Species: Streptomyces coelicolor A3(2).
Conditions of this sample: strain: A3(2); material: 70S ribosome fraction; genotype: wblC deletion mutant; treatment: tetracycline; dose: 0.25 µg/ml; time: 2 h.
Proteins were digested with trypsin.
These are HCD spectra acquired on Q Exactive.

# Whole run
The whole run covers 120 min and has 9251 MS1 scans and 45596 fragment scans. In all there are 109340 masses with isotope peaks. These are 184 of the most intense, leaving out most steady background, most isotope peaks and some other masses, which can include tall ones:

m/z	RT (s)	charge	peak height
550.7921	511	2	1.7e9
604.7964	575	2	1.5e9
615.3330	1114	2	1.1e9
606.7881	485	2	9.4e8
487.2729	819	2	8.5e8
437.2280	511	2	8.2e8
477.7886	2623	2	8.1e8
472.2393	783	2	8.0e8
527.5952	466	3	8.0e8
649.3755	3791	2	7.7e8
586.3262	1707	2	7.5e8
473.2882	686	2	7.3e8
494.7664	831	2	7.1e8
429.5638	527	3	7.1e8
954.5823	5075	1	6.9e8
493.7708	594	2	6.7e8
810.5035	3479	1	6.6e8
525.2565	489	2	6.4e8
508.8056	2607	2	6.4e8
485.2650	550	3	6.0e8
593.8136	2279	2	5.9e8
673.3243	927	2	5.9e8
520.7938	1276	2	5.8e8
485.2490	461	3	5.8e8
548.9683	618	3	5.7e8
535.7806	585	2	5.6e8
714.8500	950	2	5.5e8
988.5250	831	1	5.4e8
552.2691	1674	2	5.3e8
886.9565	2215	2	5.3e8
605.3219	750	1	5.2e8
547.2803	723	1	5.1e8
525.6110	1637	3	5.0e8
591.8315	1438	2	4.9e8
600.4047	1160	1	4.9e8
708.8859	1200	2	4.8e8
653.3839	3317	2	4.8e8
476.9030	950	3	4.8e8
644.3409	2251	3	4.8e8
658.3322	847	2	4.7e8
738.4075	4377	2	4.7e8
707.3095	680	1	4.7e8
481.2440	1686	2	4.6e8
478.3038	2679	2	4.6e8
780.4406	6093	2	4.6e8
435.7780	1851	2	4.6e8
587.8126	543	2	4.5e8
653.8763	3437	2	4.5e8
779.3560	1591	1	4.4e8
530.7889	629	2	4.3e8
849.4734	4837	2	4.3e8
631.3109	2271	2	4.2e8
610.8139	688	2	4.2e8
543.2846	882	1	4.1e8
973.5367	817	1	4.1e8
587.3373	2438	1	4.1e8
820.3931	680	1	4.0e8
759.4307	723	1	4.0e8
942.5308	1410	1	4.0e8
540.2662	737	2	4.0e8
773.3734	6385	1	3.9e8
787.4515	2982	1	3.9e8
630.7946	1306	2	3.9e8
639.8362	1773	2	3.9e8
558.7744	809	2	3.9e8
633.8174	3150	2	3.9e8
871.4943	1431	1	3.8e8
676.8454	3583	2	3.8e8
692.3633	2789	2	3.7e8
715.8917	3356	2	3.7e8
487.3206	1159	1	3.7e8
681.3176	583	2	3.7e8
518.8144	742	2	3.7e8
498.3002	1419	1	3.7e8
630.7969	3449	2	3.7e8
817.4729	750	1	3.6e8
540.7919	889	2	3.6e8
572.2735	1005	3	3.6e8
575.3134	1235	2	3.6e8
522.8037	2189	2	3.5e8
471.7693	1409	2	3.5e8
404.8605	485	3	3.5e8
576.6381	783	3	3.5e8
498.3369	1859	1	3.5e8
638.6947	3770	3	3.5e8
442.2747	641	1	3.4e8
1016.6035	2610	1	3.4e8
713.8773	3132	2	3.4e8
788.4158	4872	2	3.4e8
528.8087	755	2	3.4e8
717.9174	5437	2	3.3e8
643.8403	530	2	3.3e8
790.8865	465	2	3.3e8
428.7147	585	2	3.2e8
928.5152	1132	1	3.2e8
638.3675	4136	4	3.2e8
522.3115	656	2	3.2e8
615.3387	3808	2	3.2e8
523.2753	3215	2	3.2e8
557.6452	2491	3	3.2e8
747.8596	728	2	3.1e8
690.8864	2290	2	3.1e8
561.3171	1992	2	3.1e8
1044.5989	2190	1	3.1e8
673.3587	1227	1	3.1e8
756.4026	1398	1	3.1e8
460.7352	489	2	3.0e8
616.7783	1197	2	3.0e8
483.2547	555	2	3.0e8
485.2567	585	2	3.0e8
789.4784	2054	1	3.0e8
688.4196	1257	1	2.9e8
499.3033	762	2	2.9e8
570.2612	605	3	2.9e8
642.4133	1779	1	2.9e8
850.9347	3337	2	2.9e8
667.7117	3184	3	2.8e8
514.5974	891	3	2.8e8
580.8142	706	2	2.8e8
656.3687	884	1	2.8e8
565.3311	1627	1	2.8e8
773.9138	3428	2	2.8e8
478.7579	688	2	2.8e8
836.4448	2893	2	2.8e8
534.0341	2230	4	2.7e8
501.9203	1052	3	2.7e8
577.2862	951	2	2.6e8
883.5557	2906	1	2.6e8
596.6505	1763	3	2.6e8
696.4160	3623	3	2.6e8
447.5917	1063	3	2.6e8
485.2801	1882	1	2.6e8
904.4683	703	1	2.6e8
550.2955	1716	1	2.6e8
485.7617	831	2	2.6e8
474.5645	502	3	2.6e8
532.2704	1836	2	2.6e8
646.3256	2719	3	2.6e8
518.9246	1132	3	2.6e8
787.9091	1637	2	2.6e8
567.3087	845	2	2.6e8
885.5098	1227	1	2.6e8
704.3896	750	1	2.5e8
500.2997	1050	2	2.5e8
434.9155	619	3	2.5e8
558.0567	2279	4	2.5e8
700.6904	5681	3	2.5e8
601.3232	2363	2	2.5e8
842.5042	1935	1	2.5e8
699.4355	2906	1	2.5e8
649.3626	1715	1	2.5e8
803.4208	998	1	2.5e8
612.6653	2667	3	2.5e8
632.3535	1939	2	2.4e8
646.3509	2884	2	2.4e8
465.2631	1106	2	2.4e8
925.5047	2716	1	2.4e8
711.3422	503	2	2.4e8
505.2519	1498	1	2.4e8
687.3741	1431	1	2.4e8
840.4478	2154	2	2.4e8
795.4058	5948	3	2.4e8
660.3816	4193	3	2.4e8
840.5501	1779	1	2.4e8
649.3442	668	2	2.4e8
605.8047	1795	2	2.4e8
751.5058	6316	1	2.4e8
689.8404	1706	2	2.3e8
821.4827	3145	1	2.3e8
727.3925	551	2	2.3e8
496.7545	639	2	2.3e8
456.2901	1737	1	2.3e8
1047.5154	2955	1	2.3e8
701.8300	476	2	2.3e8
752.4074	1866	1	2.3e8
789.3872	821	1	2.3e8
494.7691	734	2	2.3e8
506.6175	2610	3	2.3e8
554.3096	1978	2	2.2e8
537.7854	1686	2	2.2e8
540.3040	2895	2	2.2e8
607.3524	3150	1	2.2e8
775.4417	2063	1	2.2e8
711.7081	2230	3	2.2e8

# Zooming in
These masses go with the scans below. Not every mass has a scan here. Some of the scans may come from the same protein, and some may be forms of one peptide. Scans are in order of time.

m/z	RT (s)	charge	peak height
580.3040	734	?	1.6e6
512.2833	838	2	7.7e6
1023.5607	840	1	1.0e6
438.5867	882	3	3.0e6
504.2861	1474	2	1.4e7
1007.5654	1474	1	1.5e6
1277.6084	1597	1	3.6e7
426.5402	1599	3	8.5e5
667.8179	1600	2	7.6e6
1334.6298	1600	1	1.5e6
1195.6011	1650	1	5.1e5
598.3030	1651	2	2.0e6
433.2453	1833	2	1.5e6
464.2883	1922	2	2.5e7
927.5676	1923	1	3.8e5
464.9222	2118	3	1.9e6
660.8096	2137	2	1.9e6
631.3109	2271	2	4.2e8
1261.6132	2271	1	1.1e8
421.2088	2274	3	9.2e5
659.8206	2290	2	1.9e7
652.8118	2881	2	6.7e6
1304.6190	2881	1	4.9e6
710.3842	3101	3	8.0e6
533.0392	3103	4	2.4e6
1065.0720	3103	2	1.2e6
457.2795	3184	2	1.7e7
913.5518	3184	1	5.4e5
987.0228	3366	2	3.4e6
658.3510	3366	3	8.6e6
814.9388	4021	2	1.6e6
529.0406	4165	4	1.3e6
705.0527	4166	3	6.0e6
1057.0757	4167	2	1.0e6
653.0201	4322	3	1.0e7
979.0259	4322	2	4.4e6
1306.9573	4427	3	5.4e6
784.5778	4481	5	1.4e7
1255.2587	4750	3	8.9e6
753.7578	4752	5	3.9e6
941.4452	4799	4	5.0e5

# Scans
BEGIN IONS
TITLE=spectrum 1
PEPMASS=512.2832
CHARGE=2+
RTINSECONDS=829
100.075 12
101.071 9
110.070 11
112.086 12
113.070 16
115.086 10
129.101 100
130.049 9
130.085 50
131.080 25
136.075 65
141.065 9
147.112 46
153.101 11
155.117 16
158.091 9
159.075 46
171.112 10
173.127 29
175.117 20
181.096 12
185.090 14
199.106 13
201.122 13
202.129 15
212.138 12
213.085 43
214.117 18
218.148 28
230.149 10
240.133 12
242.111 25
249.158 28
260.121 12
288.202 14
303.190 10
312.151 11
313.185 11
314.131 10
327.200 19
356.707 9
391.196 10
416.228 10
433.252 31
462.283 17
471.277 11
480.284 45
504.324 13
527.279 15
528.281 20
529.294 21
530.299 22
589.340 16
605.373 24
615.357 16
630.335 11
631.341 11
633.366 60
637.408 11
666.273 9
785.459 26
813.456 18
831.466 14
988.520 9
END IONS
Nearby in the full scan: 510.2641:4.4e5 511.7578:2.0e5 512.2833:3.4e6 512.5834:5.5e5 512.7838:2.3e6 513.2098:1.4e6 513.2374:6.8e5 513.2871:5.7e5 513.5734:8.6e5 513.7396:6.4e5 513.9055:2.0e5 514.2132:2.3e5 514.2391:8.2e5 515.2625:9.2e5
Peaks accounted for: y1 +K (147.112); y3 +PM(ox) (391.196); b3 +YIR (433.252); b5 +VT (633.366); y1-H2O (129.101); y1-NH3 (130.085); y2-CH4SO (230.149); y3-CH4SO (327.200); b3-NH3 (416.228); b5-H2O (615.357); b6-H2O++ (356.707); b7-CH4SO (813.456); a2 (249.158); a5 (605.373); precursor-CH4SO++ (480.284); immonium R-NH3 (112.086); immonium Y (136.075)
Best hit: YIRVTPM(ox)K (prob. 90%)

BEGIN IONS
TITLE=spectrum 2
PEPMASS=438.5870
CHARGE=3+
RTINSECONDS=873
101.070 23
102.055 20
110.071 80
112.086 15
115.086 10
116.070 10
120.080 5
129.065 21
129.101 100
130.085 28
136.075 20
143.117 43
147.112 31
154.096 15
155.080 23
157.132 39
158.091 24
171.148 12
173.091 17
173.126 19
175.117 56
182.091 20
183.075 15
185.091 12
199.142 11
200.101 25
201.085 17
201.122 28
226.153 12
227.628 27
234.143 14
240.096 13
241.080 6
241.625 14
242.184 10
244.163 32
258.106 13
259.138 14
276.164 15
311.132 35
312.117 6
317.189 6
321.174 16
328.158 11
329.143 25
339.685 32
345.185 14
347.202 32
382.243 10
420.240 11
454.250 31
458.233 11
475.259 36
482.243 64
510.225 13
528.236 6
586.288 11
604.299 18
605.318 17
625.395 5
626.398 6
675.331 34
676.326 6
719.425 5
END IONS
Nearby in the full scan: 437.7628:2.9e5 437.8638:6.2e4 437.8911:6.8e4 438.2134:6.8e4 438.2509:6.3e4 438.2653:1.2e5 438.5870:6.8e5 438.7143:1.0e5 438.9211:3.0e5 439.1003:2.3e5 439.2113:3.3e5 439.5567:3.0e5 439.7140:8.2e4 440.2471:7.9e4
Peaks accounted for: y1 +K (147.112); y2 +S (234.143); y3 +S (321.174); y4 +V (420.240); y7 +TVV (719.425); b3 +RTS (345.185); b4 +H (482.243); b4++ (241.625); y1-H2O (129.101); y1-NH3 (130.085); b3-NH3 (328.158); b6-H2O++ (339.685); a3 (317.189); a4 (454.250); immonium H (110.071); immonium R-NH3 (112.086)
Best hit: RTSHITVVVSSK (prob. 99%)
Probable co-eluting peptide: QAQEAIAEQATR (3+, m/z 439.22): y1 (175.117); b2 (200.101); y2 (276.164); y3 (347.202); y4 (475.259); b5 (528.236); y5 (604.299); y6 (675.331)

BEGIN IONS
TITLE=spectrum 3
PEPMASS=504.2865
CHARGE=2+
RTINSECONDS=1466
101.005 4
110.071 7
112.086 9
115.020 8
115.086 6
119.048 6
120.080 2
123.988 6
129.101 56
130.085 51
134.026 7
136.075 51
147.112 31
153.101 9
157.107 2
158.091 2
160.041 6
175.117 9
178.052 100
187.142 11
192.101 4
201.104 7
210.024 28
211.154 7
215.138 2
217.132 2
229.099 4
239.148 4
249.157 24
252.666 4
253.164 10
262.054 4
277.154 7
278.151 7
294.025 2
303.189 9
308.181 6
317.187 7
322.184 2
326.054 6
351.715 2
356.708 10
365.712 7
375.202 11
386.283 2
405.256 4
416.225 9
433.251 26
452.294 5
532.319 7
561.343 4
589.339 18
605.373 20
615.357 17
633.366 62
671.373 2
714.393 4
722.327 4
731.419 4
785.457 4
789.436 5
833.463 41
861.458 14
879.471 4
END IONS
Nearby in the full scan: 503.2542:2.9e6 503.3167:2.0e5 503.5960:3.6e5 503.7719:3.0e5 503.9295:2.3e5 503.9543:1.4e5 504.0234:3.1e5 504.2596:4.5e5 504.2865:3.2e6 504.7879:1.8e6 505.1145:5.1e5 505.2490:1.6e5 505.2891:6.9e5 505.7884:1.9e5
Relative to scan 1, the neutral mass is about 15.99 Da lighter. The peaks in common include scan 1's b3, b5 and y1. Moved by the same mass: that scan's y3 to 375.202.
Peaks accounted for: y1 +K (147.112); y2 +M (278.151); y3 +P (375.202); y6 +RVT (731.419); b2 +YI (277.154); b3 +R (433.251); b4 +V (532.319); b5 +T (633.366); b5++ (317.187); b6++ +P (365.712); b7 +M (861.458); y1-H2O (129.101); y1-NH3 (130.085); y6-NH3 (714.393); b3-NH3 (416.225); b5-H2O (615.357); b5-H2O++ (308.181); b6-H2O++ (356.708); a2 (249.157); a3 (405.256); a5 (605.373); a7 (833.463); int PM-CO (201.104); int PM (229.099); immonium R-NH3 (112.086); immonium Y (136.075)
Best hit: YIRVTPMK (prob. 99%)

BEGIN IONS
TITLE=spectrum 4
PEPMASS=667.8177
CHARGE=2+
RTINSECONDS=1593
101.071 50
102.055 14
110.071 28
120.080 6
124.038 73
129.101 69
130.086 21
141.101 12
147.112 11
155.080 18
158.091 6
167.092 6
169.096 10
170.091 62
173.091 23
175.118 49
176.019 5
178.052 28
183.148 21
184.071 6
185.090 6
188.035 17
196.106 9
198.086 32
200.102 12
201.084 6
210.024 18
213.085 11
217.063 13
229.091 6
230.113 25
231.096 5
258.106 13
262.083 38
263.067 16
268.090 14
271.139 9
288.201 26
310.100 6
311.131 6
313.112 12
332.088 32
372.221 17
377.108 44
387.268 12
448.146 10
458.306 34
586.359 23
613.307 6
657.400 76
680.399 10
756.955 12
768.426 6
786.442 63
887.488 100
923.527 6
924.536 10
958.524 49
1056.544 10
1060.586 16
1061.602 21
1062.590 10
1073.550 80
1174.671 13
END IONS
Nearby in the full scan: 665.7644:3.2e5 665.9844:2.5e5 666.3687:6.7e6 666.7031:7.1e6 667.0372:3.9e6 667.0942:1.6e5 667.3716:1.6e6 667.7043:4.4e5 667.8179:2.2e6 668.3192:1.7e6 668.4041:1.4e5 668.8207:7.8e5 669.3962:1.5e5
Peaks accounted for: y1 +R (175.118); y2 +L (288.201); y3 +V (387.268); y4 +A (458.306); y5 +Q (586.359); y6 +A (657.400); y7 +E (786.442); y8 +T (887.488); y9 +A (958.524); y10 +D (1073.550); b2 +(cam)-GM(ox) (262.083); b3 +D (377.108); b4 +A (448.146); y1-NH3 (158.091); y7-H2O (768.426); b2-CH4SO (198.086); b3-CH4SO (313.112); int AT-H2O (155.080); int AT (173.091); int AQ (200.102); int EA (201.084); int TE-H2O (213.085); int TE (231.096); int M(ox)D (263.067); int AQA (271.139); immonium Q (101.071); immonium E (102.055)
Best hit: (cam)-GM(ox)DATEAQAVLR (prob. 90%)

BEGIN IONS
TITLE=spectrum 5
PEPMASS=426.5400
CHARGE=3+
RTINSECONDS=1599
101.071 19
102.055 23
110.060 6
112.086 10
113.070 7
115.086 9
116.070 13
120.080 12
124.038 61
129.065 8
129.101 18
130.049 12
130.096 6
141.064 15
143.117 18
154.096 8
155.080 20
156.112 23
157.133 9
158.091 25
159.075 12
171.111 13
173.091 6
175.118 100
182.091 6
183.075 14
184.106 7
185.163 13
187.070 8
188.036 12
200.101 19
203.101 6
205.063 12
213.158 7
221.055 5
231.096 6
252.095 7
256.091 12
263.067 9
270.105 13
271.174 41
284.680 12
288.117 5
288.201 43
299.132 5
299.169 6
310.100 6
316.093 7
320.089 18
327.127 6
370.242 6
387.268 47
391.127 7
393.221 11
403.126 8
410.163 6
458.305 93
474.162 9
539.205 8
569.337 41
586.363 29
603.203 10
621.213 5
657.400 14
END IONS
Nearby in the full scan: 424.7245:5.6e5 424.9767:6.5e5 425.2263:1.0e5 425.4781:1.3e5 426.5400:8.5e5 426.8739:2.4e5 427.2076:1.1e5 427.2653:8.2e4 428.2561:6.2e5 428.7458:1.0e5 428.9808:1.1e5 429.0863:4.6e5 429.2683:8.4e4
Relative to scan 4, this peptide measures about 57.02 Da lighter. Shared peaks include that scan's y1, y2, y3, y4, y5 and y6. Moved by the same mass: that scan's b2 to 205.063, b3 to 320.089, b4 to 391.127.
Peaks accounted for: y1 +R (175.118); y2 +L (288.201); y3 +V (387.268); y4 +A (458.305); y5 +Q (586.363); y6 +A (657.400); b2 +GM(ox) (205.063); b3 +D (320.089); b4 +A (391.127); b6 +TE (621.213); y1-NH3 (158.091); y2-NH3 (271.174); y3-NH3 (370.242); y5-NH3 (569.337); b2-CH4SO (141.064); b3-CH4SO (256.091); b4-CH4SO (327.127); b5-H2O (474.162); b6-H2O (603.203); int AV-CO (143.117); int AT-H2O (155.080); int DA-CO (159.075); int AV (171.111); int AT (173.091); int VL-CO (185.163); int DA (187.070); int AQ (200.101); int TE-CO (203.101); int VL (213.158); int TE (231.096); int M(ox)D (263.067); int DAT-H2O (270.105); int DAT (288.117); int QAV (299.169); immonium Q (101.071); immonium E (102.055); immonium R-NH3 (112.086)
Best hit: GM(ox)DATEAQAVLR (prob. 99%)

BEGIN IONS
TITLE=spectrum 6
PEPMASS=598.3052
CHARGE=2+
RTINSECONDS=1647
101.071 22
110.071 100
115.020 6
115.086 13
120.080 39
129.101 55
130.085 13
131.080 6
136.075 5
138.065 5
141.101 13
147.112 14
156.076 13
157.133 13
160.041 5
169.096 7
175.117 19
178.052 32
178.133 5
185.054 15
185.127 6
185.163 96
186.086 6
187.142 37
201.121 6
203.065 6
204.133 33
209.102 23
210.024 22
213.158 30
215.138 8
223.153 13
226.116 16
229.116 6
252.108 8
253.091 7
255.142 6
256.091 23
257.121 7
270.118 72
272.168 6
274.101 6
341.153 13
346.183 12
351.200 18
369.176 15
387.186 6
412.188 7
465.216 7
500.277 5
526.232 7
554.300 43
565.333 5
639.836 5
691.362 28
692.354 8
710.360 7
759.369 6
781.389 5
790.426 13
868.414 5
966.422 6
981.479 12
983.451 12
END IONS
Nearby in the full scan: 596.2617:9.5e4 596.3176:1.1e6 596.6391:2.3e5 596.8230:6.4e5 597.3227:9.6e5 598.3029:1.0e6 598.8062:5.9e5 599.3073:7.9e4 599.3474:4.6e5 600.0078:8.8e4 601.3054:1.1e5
Peaks accounted for: y2 +HN (270.118); y3 +A (341.153); y4 +A (412.188); y5 +N (526.232); y7 +IA (710.360); y8 +A (781.389); y9 +S (868.414); y10 +D (983.451); b2 +VL (213.158); y2-H2O (252.108); y2-NH3 (253.091); y10-NH3 (966.422); a2 (185.163); int DSA-H2O (256.091); int ANA (257.121); int DSA (274.101); int LDSA (387.186); immonium H (110.071)
Best hit: VLDSAIANAAHN (prob. 99%)

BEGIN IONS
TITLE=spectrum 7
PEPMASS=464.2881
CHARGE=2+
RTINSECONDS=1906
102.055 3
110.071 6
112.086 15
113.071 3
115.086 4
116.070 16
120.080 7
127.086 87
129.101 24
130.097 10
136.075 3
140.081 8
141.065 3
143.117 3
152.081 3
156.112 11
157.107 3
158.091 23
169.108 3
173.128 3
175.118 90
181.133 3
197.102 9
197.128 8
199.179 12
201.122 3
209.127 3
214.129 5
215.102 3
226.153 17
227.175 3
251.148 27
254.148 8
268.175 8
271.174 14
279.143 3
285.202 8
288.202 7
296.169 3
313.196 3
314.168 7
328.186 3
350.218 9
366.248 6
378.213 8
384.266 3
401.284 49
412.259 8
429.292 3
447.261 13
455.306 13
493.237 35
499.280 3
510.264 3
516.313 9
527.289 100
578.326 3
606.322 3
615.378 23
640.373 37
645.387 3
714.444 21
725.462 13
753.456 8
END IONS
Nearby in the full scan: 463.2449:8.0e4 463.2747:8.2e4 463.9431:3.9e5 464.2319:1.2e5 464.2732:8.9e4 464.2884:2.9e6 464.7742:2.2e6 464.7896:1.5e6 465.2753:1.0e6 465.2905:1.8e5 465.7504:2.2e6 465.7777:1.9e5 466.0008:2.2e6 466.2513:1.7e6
Peaks accounted for: y1 +R (175.118); y2 +I (288.202); y3 +L (401.284); y4 +D (516.313); y5 +V (615.378); y6 +V (714.444); b1 +(cam)-R (214.129); b2 +V (313.196); b3 +V (412.259); b4 +D (527.289); b5 +L (640.373); b6 +I (753.456); y1-H2O (157.107); y1-NH3 (158.091); y2-NH3 (271.174); y4-NH3 (499.280); b2-NH3 (296.169); b4-NH3 (510.264); a2 (285.202); a3 (384.266); a6 (725.462); int LI-CO (199.179); int VD (215.102); int LI (227.175); int VVD (314.168); int VDL (328.186); immonium R-NH3 (112.086)
Best hit: (cam)-RVVDLIR (prob. 90%)

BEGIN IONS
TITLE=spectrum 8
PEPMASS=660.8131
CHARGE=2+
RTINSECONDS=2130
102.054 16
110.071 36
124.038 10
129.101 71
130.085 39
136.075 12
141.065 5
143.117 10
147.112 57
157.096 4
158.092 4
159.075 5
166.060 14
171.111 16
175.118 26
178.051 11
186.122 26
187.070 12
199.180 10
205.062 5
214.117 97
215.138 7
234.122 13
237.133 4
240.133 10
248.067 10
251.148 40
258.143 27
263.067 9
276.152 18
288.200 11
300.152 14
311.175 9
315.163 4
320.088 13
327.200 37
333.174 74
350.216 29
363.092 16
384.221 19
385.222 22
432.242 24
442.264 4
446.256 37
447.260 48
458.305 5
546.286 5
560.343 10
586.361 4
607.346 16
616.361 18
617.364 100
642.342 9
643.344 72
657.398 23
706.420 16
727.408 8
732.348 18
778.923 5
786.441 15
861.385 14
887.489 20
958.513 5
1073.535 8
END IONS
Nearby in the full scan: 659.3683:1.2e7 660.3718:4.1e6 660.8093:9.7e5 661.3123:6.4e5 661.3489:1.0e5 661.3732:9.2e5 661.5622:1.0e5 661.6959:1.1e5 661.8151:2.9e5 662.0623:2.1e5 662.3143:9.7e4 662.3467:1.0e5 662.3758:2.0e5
Peaks accounted for: y1 +R (175.118); y2 +L (288.200); y4 +AV (458.305); y5 +Q (586.361); y6 +A (657.398); y7 +E (786.441); y8 +T (887.489); y9 +A (958.513); y10 +D (1073.535); b2 +(carb)-GM(ox) (248.067); b3 +D (363.092); y1-NH3 (158.092); immonium E (102.054)
Best hit: (carb)-GM(ox)DATEAQAVLR (prob. 35%)

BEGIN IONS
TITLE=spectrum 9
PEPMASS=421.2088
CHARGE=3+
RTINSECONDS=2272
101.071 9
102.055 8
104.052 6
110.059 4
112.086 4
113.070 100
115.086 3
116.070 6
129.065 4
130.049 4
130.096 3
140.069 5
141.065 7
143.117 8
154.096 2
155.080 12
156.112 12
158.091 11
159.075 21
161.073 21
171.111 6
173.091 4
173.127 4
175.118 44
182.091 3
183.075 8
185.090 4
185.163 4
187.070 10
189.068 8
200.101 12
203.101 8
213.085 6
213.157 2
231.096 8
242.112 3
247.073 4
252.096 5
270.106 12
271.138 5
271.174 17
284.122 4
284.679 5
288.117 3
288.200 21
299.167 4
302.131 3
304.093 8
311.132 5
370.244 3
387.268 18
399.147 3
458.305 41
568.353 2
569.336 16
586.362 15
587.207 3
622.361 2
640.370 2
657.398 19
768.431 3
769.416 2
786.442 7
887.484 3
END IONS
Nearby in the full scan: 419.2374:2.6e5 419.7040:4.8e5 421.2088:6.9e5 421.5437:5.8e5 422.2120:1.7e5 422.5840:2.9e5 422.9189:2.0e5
Compared with scan 5, the neutral mass is about 15.99 Da lighter. Recurring here: scan 5's y1, y2, y3, y4, y5 and y6. Moved by the same mass: that scan's b2 to 189.068, b3 to 304.093.
Peaks accounted for: y1 +R (175.118); y2 +L (288.200); y3 +V (387.268); y4 +A (458.305); y5 +Q (586.362); y6 +A (657.398); y7 +E (786.442); y8 +T (887.484); b2 +GM (189.068); b3 +D (304.093); y1-NH3 (158.091); y2-NH3 (271.174); y3-NH3 (370.244); y5-NH3 (569.336); y6-NH3 (640.370); y7-H2O (768.431); y7-NH3 (769.416); b6-H2O (587.207); a2 (161.073); int AV-CO (143.117); int AT-H2O (155.080); int DA-CO (159.075); int AV (171.111); int AT (173.091); int VL-CO (185.163); int DA (187.070); int AQ (200.101); int TE-CO (203.101); int TE-H2O (213.085); int VL (213.157); int TE (231.096); int MD (247.073); int DAT-H2O (270.106); int AQA (271.138); int ATE-H2O (284.122); int DAT (288.117); int QAV (299.167); int ATE (302.131); immonium Q (101.071); immonium E (102.055); immonium M (104.052); immonium R-NH3 (112.086)
Best hit: GMDATEAQAVLR (prob. 99%)

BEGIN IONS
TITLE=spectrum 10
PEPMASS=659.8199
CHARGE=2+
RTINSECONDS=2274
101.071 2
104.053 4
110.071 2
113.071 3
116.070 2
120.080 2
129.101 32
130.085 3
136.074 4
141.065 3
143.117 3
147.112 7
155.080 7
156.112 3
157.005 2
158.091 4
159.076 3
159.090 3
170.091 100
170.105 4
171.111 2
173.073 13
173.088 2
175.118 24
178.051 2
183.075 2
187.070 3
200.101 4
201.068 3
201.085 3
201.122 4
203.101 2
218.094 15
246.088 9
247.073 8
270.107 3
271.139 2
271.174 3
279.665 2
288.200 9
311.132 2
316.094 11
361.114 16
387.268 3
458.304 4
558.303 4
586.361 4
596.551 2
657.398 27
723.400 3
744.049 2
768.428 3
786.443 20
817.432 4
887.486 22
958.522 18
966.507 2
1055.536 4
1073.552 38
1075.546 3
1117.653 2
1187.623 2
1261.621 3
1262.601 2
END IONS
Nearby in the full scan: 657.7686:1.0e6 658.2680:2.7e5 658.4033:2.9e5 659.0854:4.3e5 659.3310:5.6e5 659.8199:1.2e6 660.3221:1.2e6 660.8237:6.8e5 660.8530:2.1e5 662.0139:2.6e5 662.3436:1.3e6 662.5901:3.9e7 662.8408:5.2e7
Peaks accounted for: y1 +R (175.118); y2 +L (288.200); y3 +V (387.268); y4 +A (458.304); y5 +Q (586.361); y6 +A (657.398); y7 +E (786.443); y8 +T (887.486); y9 +A (958.522); y10 +D (1073.552); b2 +(cam)-GM (246.088); b3 +D (361.114); y1-NH3 (158.091); y2-NH3 (271.174); y7-H2O (768.428); y10-H2O (1055.536); a2 (218.094); int AV-CO (143.117); int DA-CO (159.076); int AV (171.111); int EA-H2O (183.075); int DA (187.070); int AQ (200.101); int EA (201.085); int MD (247.073); int AQA (271.139); immonium Q (101.071); immonium M (104.053)
Best hit: (cam)-GMDATEAQAVLR (prob. 45%); or GM(cam)DATEAQAVLR (prob. 30%)
The doubt is over which residue is modified.

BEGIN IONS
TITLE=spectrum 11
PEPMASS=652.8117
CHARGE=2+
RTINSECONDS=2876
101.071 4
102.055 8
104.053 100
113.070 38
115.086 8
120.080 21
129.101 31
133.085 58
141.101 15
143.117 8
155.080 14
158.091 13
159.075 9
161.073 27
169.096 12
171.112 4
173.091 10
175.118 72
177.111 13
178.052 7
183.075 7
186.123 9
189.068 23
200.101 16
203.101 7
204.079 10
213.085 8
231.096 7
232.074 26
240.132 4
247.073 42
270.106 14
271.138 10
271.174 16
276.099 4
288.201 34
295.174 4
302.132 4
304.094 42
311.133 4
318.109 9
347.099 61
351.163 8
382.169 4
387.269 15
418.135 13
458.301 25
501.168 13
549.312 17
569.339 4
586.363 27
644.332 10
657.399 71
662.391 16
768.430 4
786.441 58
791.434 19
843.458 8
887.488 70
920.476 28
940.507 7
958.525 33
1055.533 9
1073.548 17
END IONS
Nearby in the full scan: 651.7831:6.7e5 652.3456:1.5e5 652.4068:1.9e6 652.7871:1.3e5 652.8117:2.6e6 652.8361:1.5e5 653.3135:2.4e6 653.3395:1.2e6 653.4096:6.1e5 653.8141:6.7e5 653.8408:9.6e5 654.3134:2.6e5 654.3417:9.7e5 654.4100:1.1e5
Against scan 9, the neutral mass is about 43.00 Da heavier. The peaks in common include scan 9's y1, y2, y3, y4, y5, y6, y7 and y8. Moved by the same mass: scan 9's b2 to 232.074, b3 to 347.099.
Peaks accounted for: y1 +R (175.118); y2 +L (288.201); y3 +V (387.269); y4 +A (458.301); y5 +Q (586.363); y6 +A (657.399); y7 +E (786.441); y8 +T (887.488); y9 +A (958.525); y10 +D (1073.548); b2 +(carb)-GM (232.074); b3 +D (347.099); b4 +A (418.135); y1-NH3 (158.091); y2-NH3 (271.174); y5-NH3 (569.339); y7-H2O (768.430); y9-H2O (940.507); y10-H2O (1055.533); b5-H2O (501.168); a2 (204.079); int AV-CO (143.117); int AT-H2O (155.080); int AV (171.112); int AT (173.091); int AQ (200.101); int TE-CO (203.101); int TE-H2O (213.085); int TE (231.096); int MD (247.073); int AQA (271.138); int ATE (302.132); int MDA (318.109); immonium Q (101.071); immonium E (102.055); immonium M (104.053)
Best hit: (carb)-GMDATEAQAVLR (prob. 85%)

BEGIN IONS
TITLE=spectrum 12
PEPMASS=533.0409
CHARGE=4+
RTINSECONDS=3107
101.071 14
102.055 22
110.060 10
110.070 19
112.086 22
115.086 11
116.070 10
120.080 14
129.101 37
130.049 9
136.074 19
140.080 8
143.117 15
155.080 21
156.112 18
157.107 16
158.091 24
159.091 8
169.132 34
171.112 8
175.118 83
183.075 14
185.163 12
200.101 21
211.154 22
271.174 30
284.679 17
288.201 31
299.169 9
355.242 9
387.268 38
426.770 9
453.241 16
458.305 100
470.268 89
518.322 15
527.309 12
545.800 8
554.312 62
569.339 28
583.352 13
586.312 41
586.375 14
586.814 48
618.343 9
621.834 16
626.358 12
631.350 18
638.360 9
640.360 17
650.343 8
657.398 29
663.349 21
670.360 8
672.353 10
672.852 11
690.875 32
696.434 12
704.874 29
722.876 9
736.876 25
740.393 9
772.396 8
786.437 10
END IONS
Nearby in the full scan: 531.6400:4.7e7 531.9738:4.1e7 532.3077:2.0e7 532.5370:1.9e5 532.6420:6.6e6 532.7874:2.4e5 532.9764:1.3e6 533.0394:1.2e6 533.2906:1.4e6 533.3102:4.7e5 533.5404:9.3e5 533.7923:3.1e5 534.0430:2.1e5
Against scan 4, this peptide measures about 794.51 Da heavier. Recurring here: that scan's y1, y2, y3, y4, y6 and y7.
Peaks accounted for: y1 +R (175.118); y2 +L (288.201); y3 +V (387.268); y4 +A (458.305); y6 +AQ (657.398); y7 +E (786.437); b3 +RVV (355.242); b4 +D (470.268); b5 +L (583.352); b6 +I (696.434); b7++ +R (426.770); b10++ +GM(ox)D (586.312); b11++ +A (621.834); b12++ +T (672.353); b13++ +E (736.876); b14++ +A (772.396); y1-H2O (157.107); y1-NH3 (158.091); y2-NH3 (271.174); y5-NH3 (569.339); b2-NH3++ (120.080); b4-NH3 (453.241); b12-H2O++ (663.349); int AV-CO (143.117); int AV (171.112); int AQ (200.101); int QAV (299.169); immonium Q (101.071); immonium E (102.055); immonium R-NH3 (112.086); b10++ 13C (586.814); b12++ 13C (672.852)
Best hit: RVVDLIRGM(ox)DATEAQAVLR (prob. 99%)

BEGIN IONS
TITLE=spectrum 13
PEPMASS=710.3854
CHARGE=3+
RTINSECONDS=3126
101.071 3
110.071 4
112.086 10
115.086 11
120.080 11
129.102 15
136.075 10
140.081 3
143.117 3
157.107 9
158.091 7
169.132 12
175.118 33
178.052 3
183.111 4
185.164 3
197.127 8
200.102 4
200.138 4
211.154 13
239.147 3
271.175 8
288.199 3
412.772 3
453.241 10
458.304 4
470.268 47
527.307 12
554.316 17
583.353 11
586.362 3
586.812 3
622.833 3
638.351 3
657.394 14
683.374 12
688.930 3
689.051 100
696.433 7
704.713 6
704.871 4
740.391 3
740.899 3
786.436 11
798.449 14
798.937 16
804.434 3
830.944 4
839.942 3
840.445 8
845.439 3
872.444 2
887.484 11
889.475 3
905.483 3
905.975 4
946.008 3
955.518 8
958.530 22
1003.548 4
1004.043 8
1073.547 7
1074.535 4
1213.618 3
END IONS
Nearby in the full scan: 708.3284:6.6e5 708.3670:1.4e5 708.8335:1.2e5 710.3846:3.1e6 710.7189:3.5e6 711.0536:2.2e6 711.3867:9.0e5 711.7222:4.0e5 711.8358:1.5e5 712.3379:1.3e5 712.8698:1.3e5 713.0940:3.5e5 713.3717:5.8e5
Same neutral mass as scan 12, in a different charge state and at about the same time. Shared peaks include scan 12's b4, b5, b6, y1, y2, y4, y6 and y7.
Peaks accounted for: y1 +R (175.118); y2 +L (288.199); y4 +AV (458.304); y5 +Q (586.362); y6 +A (657.394); y7 +E (786.436); y8 +T (887.484); y9 +A (958.530); y10 +D (1073.547); b4 (470.268); b5 +L (583.353); b6 +I (696.433); y1-H2O (157.107); y1-NH3 (158.091); y2-NH3 (271.175); b2-NH3 (239.147); b2-NH3++ (120.080); b4-NH3 (453.241); precursor-CH4SO+++ (689.051); precursor-NH3+++ (704.713); immonium Q (101.071); immonium R-NH3 (112.086)
Best hit: RVVDLIRGM(ox)DATEAQAVLR (prob. 99%)

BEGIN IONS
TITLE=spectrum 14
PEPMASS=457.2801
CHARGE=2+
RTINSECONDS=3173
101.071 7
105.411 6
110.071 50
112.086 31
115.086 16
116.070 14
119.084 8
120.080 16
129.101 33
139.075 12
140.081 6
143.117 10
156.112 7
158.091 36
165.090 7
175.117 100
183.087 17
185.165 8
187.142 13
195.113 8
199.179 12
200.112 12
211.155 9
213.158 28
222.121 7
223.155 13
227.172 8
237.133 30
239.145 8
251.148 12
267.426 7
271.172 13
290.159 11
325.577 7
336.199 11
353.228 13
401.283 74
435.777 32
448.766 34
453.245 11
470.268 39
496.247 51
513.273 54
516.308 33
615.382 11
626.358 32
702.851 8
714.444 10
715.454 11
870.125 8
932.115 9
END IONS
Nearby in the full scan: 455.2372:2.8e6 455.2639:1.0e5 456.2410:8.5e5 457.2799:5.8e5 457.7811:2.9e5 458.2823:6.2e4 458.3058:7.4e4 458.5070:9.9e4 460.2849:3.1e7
Relative to scan 7, the neutral mass is about 14.02 Da lighter. The peaks in common include that scan's y1, y3, y4, y5 and y6. Moved by the same mass: that scan's b1 to 200.112, b4 to 513.273, b5 to 626.358.
Peaks accounted for: y1 +R (175.117); y3 +LI (401.283); y4 +D (516.308); y5 +V (615.382); y6 +V (714.444); b1 +(carb)-R (200.112); b4 +VVD (513.273); b5 +L (626.358); y1-NH3 (158.091); y2-NH3 (271.172); b4-NH3 (496.247); precursor-NH3++ (448.766); int LI-CO (199.179); int LI (227.172); immonium R-NH3 (112.086)
Best hit: (carb)-RVVDLIR (prob. 90%)

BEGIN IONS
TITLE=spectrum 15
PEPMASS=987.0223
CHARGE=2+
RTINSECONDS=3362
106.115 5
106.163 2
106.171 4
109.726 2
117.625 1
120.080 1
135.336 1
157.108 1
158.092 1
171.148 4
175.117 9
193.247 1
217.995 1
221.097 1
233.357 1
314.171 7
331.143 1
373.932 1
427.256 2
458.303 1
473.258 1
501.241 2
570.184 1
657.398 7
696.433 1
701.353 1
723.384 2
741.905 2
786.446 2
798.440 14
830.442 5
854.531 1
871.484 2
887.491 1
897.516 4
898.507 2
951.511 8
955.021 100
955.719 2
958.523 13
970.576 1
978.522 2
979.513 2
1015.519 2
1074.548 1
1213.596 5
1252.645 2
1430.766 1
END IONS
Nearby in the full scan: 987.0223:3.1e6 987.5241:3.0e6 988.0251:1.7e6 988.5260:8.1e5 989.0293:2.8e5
Compared with scan 13, the neutral mass is about 156.10 Da lighter. The peaks in common include that scan's y1, y4, y6, y7, y8 and y9. Shifted by that mass: that scan's b4 to 314.171 (b3 here), b5 to 427.256 (b4 here).
Peaks accounted for: y1 +R (175.117); y4 +AVL (458.303); y6 +AQ (657.398); y7 +E (786.446); y8 +T (887.491); y9 +A (958.523); y15++ (830.442); b3 +VVD (314.171); b4 +L (427.256); b6 +IR (696.433); b9 +GM(ox)D (1015.519); y1-H2O (157.108); y1-NH3 (158.092); y15-CH4SO++ (798.440); b12-CH4SO (1252.645); a2 (171.148); precursor-CH4SO++ (955.021); precursor-NH3++ (978.522)
Best hit: VVDLIRGM(ox)DATEAQAVLR (prob. 99%)

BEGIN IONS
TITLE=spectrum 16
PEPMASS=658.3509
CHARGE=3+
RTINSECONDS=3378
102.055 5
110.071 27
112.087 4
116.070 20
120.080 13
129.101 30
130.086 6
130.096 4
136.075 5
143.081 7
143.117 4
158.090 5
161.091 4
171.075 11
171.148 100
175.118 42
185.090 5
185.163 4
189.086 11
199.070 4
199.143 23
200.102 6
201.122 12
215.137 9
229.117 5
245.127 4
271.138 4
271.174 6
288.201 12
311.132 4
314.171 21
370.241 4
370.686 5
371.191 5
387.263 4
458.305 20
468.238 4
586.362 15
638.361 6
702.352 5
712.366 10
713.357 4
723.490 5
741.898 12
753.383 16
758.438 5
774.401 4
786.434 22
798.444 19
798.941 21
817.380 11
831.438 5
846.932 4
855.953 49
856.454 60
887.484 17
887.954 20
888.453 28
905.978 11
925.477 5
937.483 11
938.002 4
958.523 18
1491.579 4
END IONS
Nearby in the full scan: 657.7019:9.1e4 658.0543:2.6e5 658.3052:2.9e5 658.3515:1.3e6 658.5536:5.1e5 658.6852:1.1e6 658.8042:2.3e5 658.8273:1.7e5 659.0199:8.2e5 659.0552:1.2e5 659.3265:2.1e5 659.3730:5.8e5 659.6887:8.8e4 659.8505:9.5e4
Same neutral mass as scan 15, at another charge and at about the same time. Shared peaks include scan 15's b3, y1, y4, y7, y8 and y9.
Peaks accounted for: y1 +R (175.118); y2 +L (288.201); y4 +AV (458.305); y5 +Q (586.362); y7 +EA (786.434); y8 +T (887.484); y9 +A (958.523); y16++ (887.954); y17++ +V (937.483); b2 +VV (199.143); b3 +D (314.171); y1-NH3 (158.090); y2-NH3 (271.174); y3-NH3 (370.241); y16-CH4SO++ (855.953); a2 (171.148); int AQA (271.138); immonium E (102.055); immonium R-NH3 (112.087); y16-CH4SO++ 13C (856.454); y16++ 13C (888.453)
Best hit: VVDLIRGM(ox)DATEAQAVLR (prob. 99%)

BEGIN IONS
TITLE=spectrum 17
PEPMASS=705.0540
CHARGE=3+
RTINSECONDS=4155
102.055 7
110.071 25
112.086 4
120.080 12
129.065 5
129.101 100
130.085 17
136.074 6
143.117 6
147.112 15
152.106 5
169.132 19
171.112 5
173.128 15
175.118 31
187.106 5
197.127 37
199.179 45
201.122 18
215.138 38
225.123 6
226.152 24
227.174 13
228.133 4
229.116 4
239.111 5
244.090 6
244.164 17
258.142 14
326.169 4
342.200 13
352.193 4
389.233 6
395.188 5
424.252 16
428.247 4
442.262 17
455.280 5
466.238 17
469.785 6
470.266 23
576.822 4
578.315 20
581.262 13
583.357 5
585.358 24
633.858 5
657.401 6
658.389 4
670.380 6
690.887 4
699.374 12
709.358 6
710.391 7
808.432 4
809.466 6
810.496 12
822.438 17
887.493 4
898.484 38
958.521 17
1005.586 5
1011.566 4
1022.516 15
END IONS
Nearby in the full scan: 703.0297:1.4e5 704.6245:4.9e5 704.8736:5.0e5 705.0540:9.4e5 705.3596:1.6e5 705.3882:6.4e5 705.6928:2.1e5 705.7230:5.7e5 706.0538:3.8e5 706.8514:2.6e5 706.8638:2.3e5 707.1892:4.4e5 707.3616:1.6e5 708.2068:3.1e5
Compared with scan 13, the neutral mass is about 15.99 Da lighter. Recurring here: scan 13's b4, b5, y1, y6, y8 and y9.
Peaks accounted for: y1 +R (175.118); y6 (657.401); y8 +TE (887.493); y9 +A (958.521); y13++ (709.358); y15++ +LI (822.438); b4 (470.266); b5 +L (583.357); b8++ +IRG (455.280); b10++ +MD (578.315); b2-NH3++ (120.080); precursor-NH3+++ (699.374); immonium E (102.055); immonium R-NH3 (112.086)
Best hit: RVVDLIRGMDATEAQAVLR (prob. 90%)

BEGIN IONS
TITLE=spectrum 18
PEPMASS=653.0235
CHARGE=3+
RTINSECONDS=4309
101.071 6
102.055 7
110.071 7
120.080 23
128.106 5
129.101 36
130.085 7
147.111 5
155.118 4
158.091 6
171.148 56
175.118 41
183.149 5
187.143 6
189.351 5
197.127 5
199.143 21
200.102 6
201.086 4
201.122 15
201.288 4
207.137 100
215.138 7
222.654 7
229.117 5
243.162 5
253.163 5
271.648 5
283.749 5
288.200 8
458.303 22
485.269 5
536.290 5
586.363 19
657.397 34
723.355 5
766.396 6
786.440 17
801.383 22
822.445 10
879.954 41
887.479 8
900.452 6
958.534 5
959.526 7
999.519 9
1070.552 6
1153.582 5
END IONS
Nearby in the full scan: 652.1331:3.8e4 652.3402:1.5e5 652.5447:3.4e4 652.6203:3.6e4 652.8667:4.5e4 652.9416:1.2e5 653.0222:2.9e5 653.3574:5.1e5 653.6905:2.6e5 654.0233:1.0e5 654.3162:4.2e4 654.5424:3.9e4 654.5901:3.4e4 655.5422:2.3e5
Relative to scan 15, this peptide measures about 15.98 Da lighter. Recurring here: scan 15's y1, y4, y6, y7, y8 and y9. Shifted by that mass, divided by the ion's charge: scan 15's b9 to 999.519, y15++ to 822.445.
Peaks accounted for: y1 +R (175.118); y2 +L (288.200); y4 +AV (458.303); y5 +Q (586.363); y6 +A (657.397); y7 +E (786.440); y8 +T (887.479); y9 +A (958.534); y15++ (822.445); y16++ +D (879.954); b2 +VV (199.143); b9 (999.519); b10 +A (1070.552); y1-NH3 (158.091); b11-H2O (1153.582); a2 (171.148); int AQ (200.102); int EA (201.086); int DL-CO (201.122); int DL (229.117); immonium Q (101.071); immonium E (102.055)
Best hit: VVDLIRGMDATEAQAVLR (prob. 90%)

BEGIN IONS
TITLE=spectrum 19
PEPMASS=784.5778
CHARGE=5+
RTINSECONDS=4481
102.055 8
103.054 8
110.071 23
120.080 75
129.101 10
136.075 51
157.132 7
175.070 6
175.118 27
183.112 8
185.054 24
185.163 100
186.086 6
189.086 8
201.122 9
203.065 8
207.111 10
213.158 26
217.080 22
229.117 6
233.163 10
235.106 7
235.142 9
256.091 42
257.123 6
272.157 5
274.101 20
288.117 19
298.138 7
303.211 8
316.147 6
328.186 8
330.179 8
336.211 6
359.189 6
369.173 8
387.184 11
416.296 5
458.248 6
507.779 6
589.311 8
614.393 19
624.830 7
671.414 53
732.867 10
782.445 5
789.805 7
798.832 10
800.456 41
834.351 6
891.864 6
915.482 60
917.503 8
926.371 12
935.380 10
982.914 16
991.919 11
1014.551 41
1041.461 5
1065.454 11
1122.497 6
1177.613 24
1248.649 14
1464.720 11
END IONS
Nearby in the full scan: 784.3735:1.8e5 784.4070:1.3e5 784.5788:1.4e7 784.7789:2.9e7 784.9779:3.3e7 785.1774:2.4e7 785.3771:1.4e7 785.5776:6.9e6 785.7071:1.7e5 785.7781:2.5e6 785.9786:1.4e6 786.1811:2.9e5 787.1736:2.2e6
Peaks accounted for: y1 +R (175.118); y2 +K (303.211); y3 +L (416.296); y5 +PT (614.393); y6 +G (671.414); y6++ (336.211); y7 +E (800.456); y8 +D (915.482); y8++ (458.248); y9 +V (1014.551); y9++ (507.779); y10 +Y (1177.613); y10++ (589.311); y11 +A (1248.649); y11++ (624.830); y13 +SE (1464.720); y13++ (732.867); b2 +VL (213.158); b3 +D (328.186); b20++ (1041.461); y7-H2O (782.445); a2 (185.163); int DS-CO (175.070); int SL-H2O (183.112); int DS-H2O (185.054); int AN (186.086); int TD-CO (189.086); int SL (201.122); int DS (203.065); int AY-CO (207.111); int TD (217.080); int LD (229.117); int AY (235.106); int DSA-H2O (256.091); int ANA (257.123); int SAI (272.157); int DSA (274.101); int TDA (288.117); int LDS-H2O (298.138); int LDS (316.147); int LDSA (387.184); immonium E (102.055); immonium H (110.071); immonium F (120.080); immonium Y (136.075)
Best hit: VLDSAIANAAHNYDHTDADSLFISEAYVDEGPTLKR (prob. 90%)

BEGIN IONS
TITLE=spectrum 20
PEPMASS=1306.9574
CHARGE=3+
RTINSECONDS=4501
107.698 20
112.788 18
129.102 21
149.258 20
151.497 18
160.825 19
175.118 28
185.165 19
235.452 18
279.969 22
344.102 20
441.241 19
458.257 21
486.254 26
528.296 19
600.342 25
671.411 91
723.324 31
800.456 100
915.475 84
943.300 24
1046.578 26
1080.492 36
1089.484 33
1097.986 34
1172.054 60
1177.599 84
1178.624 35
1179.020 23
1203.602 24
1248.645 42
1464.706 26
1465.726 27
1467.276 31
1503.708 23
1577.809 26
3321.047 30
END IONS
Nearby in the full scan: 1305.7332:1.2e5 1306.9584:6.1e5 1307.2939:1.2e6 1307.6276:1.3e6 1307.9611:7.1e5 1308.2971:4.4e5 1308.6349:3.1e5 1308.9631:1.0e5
The same neutral mass as scan 19, at another charge and at about the same time. The peaks in common include that scan's y1, y6, y7, y8, y8++, y11 and y13.
Peaks accounted for: y1 +R (175.118); y6 (671.411); y7 +E (800.456); y8 +D (915.475); y8++ (458.257); y11 +AYV (1248.645); y13 +SE (1464.706); y14 +I (1577.809); b5 (486.254); b12 (1177.599); b21++ (1097.986); b21-NH3++ (1089.484); a2 (185.165)
Best hit: VLDSAIANAAHNYDHTDADSLFISEAYVDEGPTLKR (prob. 90%)

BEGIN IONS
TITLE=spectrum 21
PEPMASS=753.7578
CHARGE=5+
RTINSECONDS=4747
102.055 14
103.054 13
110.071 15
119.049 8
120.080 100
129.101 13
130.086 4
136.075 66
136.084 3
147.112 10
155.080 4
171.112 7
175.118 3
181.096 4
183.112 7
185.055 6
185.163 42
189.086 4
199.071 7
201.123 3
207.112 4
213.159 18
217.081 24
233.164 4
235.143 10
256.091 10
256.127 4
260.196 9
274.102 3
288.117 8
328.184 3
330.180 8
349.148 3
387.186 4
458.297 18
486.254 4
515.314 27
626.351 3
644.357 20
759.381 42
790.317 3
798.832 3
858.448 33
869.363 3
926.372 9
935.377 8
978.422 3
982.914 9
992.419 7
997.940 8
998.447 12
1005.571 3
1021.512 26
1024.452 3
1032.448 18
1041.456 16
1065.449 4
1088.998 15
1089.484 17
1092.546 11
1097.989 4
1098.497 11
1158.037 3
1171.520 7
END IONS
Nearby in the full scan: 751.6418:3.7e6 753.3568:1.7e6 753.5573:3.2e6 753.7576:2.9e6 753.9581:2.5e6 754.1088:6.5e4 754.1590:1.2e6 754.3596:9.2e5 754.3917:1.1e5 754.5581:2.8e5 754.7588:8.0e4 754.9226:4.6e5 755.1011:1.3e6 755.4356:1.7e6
Peaks accounted for: y1 +K (147.112); y2 +L (260.196); y4 +PT (458.297); y5 +G (515.314); y6 +E (644.357); y7 +D (759.381); y8 +V (858.448); y9 +Y (1021.512); y10 +A (1092.546); b2 +VL (213.159); b3 +D (328.184); b5 +SA (486.254); b19++ (997.940); b20++ +S (1041.456); b21++ +L (1097.989); b22++ +F (1171.520); y1-H2O (129.101); y1-NH3 (130.086); y6-H2O (626.351); b20-H2O++ (1032.448); b21-H2O++ (1088.998); b21-NH3++ (1089.484); a2 (185.163); int GP (155.080); int SL-H2O (183.112); int TD-CO (189.086); int TD-H2O (199.071); int SL (201.123); int TD (217.081); int DSA-H2O (256.091); int GPT (256.127); int DSA (274.102); int TDA (288.117); int LDSA (387.186); immonium E (102.055); immonium H (110.071); immonium F (120.080); immonium Y (136.075); b19++ 13C (998.447); b21++ 13C (1098.497)
Best hit: VLDSAIANAAHNYDHTDADSLFISEAYVDEGPTLK picked at isotope +2 (prob. 90%)

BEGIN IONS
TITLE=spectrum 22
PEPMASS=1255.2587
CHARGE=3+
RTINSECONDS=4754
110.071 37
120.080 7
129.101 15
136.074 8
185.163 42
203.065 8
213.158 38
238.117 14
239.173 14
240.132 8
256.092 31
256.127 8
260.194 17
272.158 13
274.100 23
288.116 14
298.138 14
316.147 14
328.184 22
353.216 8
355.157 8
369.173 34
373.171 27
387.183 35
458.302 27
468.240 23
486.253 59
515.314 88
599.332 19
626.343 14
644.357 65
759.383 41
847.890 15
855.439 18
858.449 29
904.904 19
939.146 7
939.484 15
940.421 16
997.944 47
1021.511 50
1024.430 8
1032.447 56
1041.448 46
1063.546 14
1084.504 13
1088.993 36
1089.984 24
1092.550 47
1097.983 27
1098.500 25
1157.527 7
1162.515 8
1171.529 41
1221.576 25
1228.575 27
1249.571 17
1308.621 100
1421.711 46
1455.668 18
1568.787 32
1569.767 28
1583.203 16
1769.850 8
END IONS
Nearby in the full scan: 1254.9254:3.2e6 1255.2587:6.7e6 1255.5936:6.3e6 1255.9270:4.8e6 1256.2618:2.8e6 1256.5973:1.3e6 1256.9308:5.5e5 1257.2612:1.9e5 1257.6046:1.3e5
Peaks accounted for: y2 +LK (260.194); y5 +GPT (515.314); y6 +E (644.357); y7 +D (759.383); y8 +V (858.449); y9 +Y (1021.511); y10 +A (1092.550); y11 +E (1221.576); y12 +S (1308.621); y13 +I (1421.711); y14 +F (1568.787); b2 +VL (213.158); b3 +D (328.184); b5 +SA (486.253); b6 +I (599.332); b9 +ANA (855.439); b11 +AH (1063.546); b14 +NYD (1455.668); b17++ +HTD (904.904); b18++ +A (940.421); b19++ +D (997.944); b20++ +S (1041.448); b21++ +L (1097.983); b22++ +F (1171.529); y1-H2O (129.101); y6-H2O (626.343); b5-H2O (468.240); b20-H2O++ (1032.447); b21-H2O++ (1088.993); b22-H2O++ (1162.515); a2 (185.163); int DS (203.065); int GPT-H2O (238.117); int DSA-H2O (256.092); int GPT (256.127); int SAI (272.158); int DSA (274.100); int TDA (288.116); int LDS-H2O (298.138); int LDS (316.147); int LDSA (387.183); immonium H (110.071); immonium F (120.080); immonium Y (136.074)
Best hit: VLDSAIANAAHNYDHTDADSLFISEAYVDEGPTLK picked at isotope +1 (prob. 99%)

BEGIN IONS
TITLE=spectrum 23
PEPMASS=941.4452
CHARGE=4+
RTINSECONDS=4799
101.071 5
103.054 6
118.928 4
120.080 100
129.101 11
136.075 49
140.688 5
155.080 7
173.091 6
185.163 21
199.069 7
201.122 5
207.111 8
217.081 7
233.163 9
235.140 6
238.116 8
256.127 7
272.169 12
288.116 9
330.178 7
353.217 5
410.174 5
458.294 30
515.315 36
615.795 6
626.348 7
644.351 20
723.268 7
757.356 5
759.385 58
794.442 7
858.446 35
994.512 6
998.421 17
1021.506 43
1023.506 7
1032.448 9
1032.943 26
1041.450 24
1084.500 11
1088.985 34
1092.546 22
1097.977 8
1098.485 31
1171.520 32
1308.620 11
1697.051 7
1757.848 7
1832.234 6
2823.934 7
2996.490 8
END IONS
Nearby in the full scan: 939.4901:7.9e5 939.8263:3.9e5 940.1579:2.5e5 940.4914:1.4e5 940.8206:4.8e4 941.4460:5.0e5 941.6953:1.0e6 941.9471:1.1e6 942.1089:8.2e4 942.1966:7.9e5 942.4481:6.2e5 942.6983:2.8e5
Against scan 20, this peptide measures about 156.10 Da lighter. Recurring here: that scan's b21++. Shifted by that mass: scan 20's y6 to 515.315 (y5 here), y7 to 644.351 (y6 here), y8 to 759.385 (y7 here), y11 to 1092.546 (y10 here), y13 to 1308.620 (y12 here).
Peaks accounted for: y4 (458.294); y5 +G (515.315); y6 +E (644.351); y7 +D (759.385); y8 +V (858.446); y9 +Y (1021.506); y10 +A (1092.546); y12 +SE (1308.620); b20++ (1041.450); b21++ +L (1097.977); b22++ +F (1171.520); y1-H2O (129.101); y6-H2O (626.348); b20-H2O++ (1032.448); b20-NH3++ (1032.943); b21-H2O++ (1088.985); a2 (185.163); int GP (155.080); int TD-H2O (199.069); int SL (201.122); int TD (217.081); int GPT-H2O (238.116); int GPT (256.127); int TDA (288.116); immonium F (120.080); immonium Y (136.075)
Best hit: VLDSAIANAAHNYDHTDADSLFISEAYVDEGPTLK (prob. 90%)

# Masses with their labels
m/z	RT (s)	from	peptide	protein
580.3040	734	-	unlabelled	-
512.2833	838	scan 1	YIRVTPM(ox)K	rplV
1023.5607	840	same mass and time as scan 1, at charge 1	YIRVTPM(ox)K	rplV
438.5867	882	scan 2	RTSHITVVVSSK	rplV
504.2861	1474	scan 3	YIRVTPMK	rplV
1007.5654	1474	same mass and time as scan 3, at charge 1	YIRVTPMK	rplV
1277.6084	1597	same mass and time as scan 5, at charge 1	GM(ox)DATEAQAVLR	rplV
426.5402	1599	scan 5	GM(ox)DATEAQAVLR	rplV
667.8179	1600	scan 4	(cam)-GM(ox)DATEAQAVLR	rplV
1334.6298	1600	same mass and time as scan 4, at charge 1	(cam)-GM(ox)DATEAQAVLR	rplV
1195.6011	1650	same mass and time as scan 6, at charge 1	VLDSAIANAAHN	rplV
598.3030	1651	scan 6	VLDSAIANAAHN	rplV
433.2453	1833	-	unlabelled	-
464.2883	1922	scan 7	(cam)-RVVDLIR	rplV
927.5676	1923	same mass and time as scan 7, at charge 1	(cam)-RVVDLIR	rplV
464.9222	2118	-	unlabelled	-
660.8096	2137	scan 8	(carb)-GM(ox)DATEAQAVLR (only a guess)	rplV, if the peptide is right
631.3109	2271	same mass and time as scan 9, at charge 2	GMDATEAQAVLR	rplV
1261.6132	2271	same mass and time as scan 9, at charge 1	GMDATEAQAVLR	rplV
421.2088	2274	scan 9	GMDATEAQAVLR	rplV
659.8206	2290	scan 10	(cam)-GMDATEAQAVLR (only a guess)	rplV, if the peptide is right
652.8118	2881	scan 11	(carb)-GMDATEAQAVLR	rplV
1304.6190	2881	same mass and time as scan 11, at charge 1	(carb)-GMDATEAQAVLR	rplV
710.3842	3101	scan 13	RVVDLIRGM(ox)DATEAQAVLR	rplV
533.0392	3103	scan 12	RVVDLIRGM(ox)DATEAQAVLR	rplV
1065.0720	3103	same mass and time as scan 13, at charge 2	RVVDLIRGM(ox)DATEAQAVLR	rplV
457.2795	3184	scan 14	(carb)-RVVDLIR	rplV
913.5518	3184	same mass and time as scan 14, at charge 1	(carb)-RVVDLIR	rplV
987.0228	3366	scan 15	VVDLIRGM(ox)DATEAQAVLR	rplV
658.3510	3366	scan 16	VVDLIRGM(ox)DATEAQAVLR	rplV
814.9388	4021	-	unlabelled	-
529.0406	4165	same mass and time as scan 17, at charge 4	RVVDLIRGMDATEAQAVLR	rplV
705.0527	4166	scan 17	RVVDLIRGMDATEAQAVLR	rplV
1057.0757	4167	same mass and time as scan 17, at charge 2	RVVDLIRGMDATEAQAVLR	rplV
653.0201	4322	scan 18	VVDLIRGMDATEAQAVLR	rplV
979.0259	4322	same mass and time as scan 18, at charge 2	VVDLIRGMDATEAQAVLR	rplV
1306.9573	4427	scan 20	VLDSAIANAAHNYDHTDADSLFISEAYVDEGPTLKR	rplV
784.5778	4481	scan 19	VLDSAIANAAHNYDHTDADSLFISEAYVDEGPTLKR	rplV
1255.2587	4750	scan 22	VLDSAIANAAHNYDHTDADSLFISEAYVDEGPTLK picked at isotope +1	rplV
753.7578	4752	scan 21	VLDSAIANAAHNYDHTDADSLFISEAYVDEGPTLK picked at isotope +2	rplV
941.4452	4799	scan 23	VLDSAIANAAHNYDHTDADSLFISEAYVDEGPTLK	rplV

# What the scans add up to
- Scans 1, 2, 3, 4, 5, 6, 7, 9, 11, 12, 13, 14, 15, 16, 17, 18, 19, 20, 21, 22 and 23: 9 peptides of Large ribosomal subunit protein uL22 (rplV, Q9L0D5). These scans cover residues 9-16, 19-37, 50-85 and 100-111 of its 115 residues. Scans 8 and 10 may belong here too.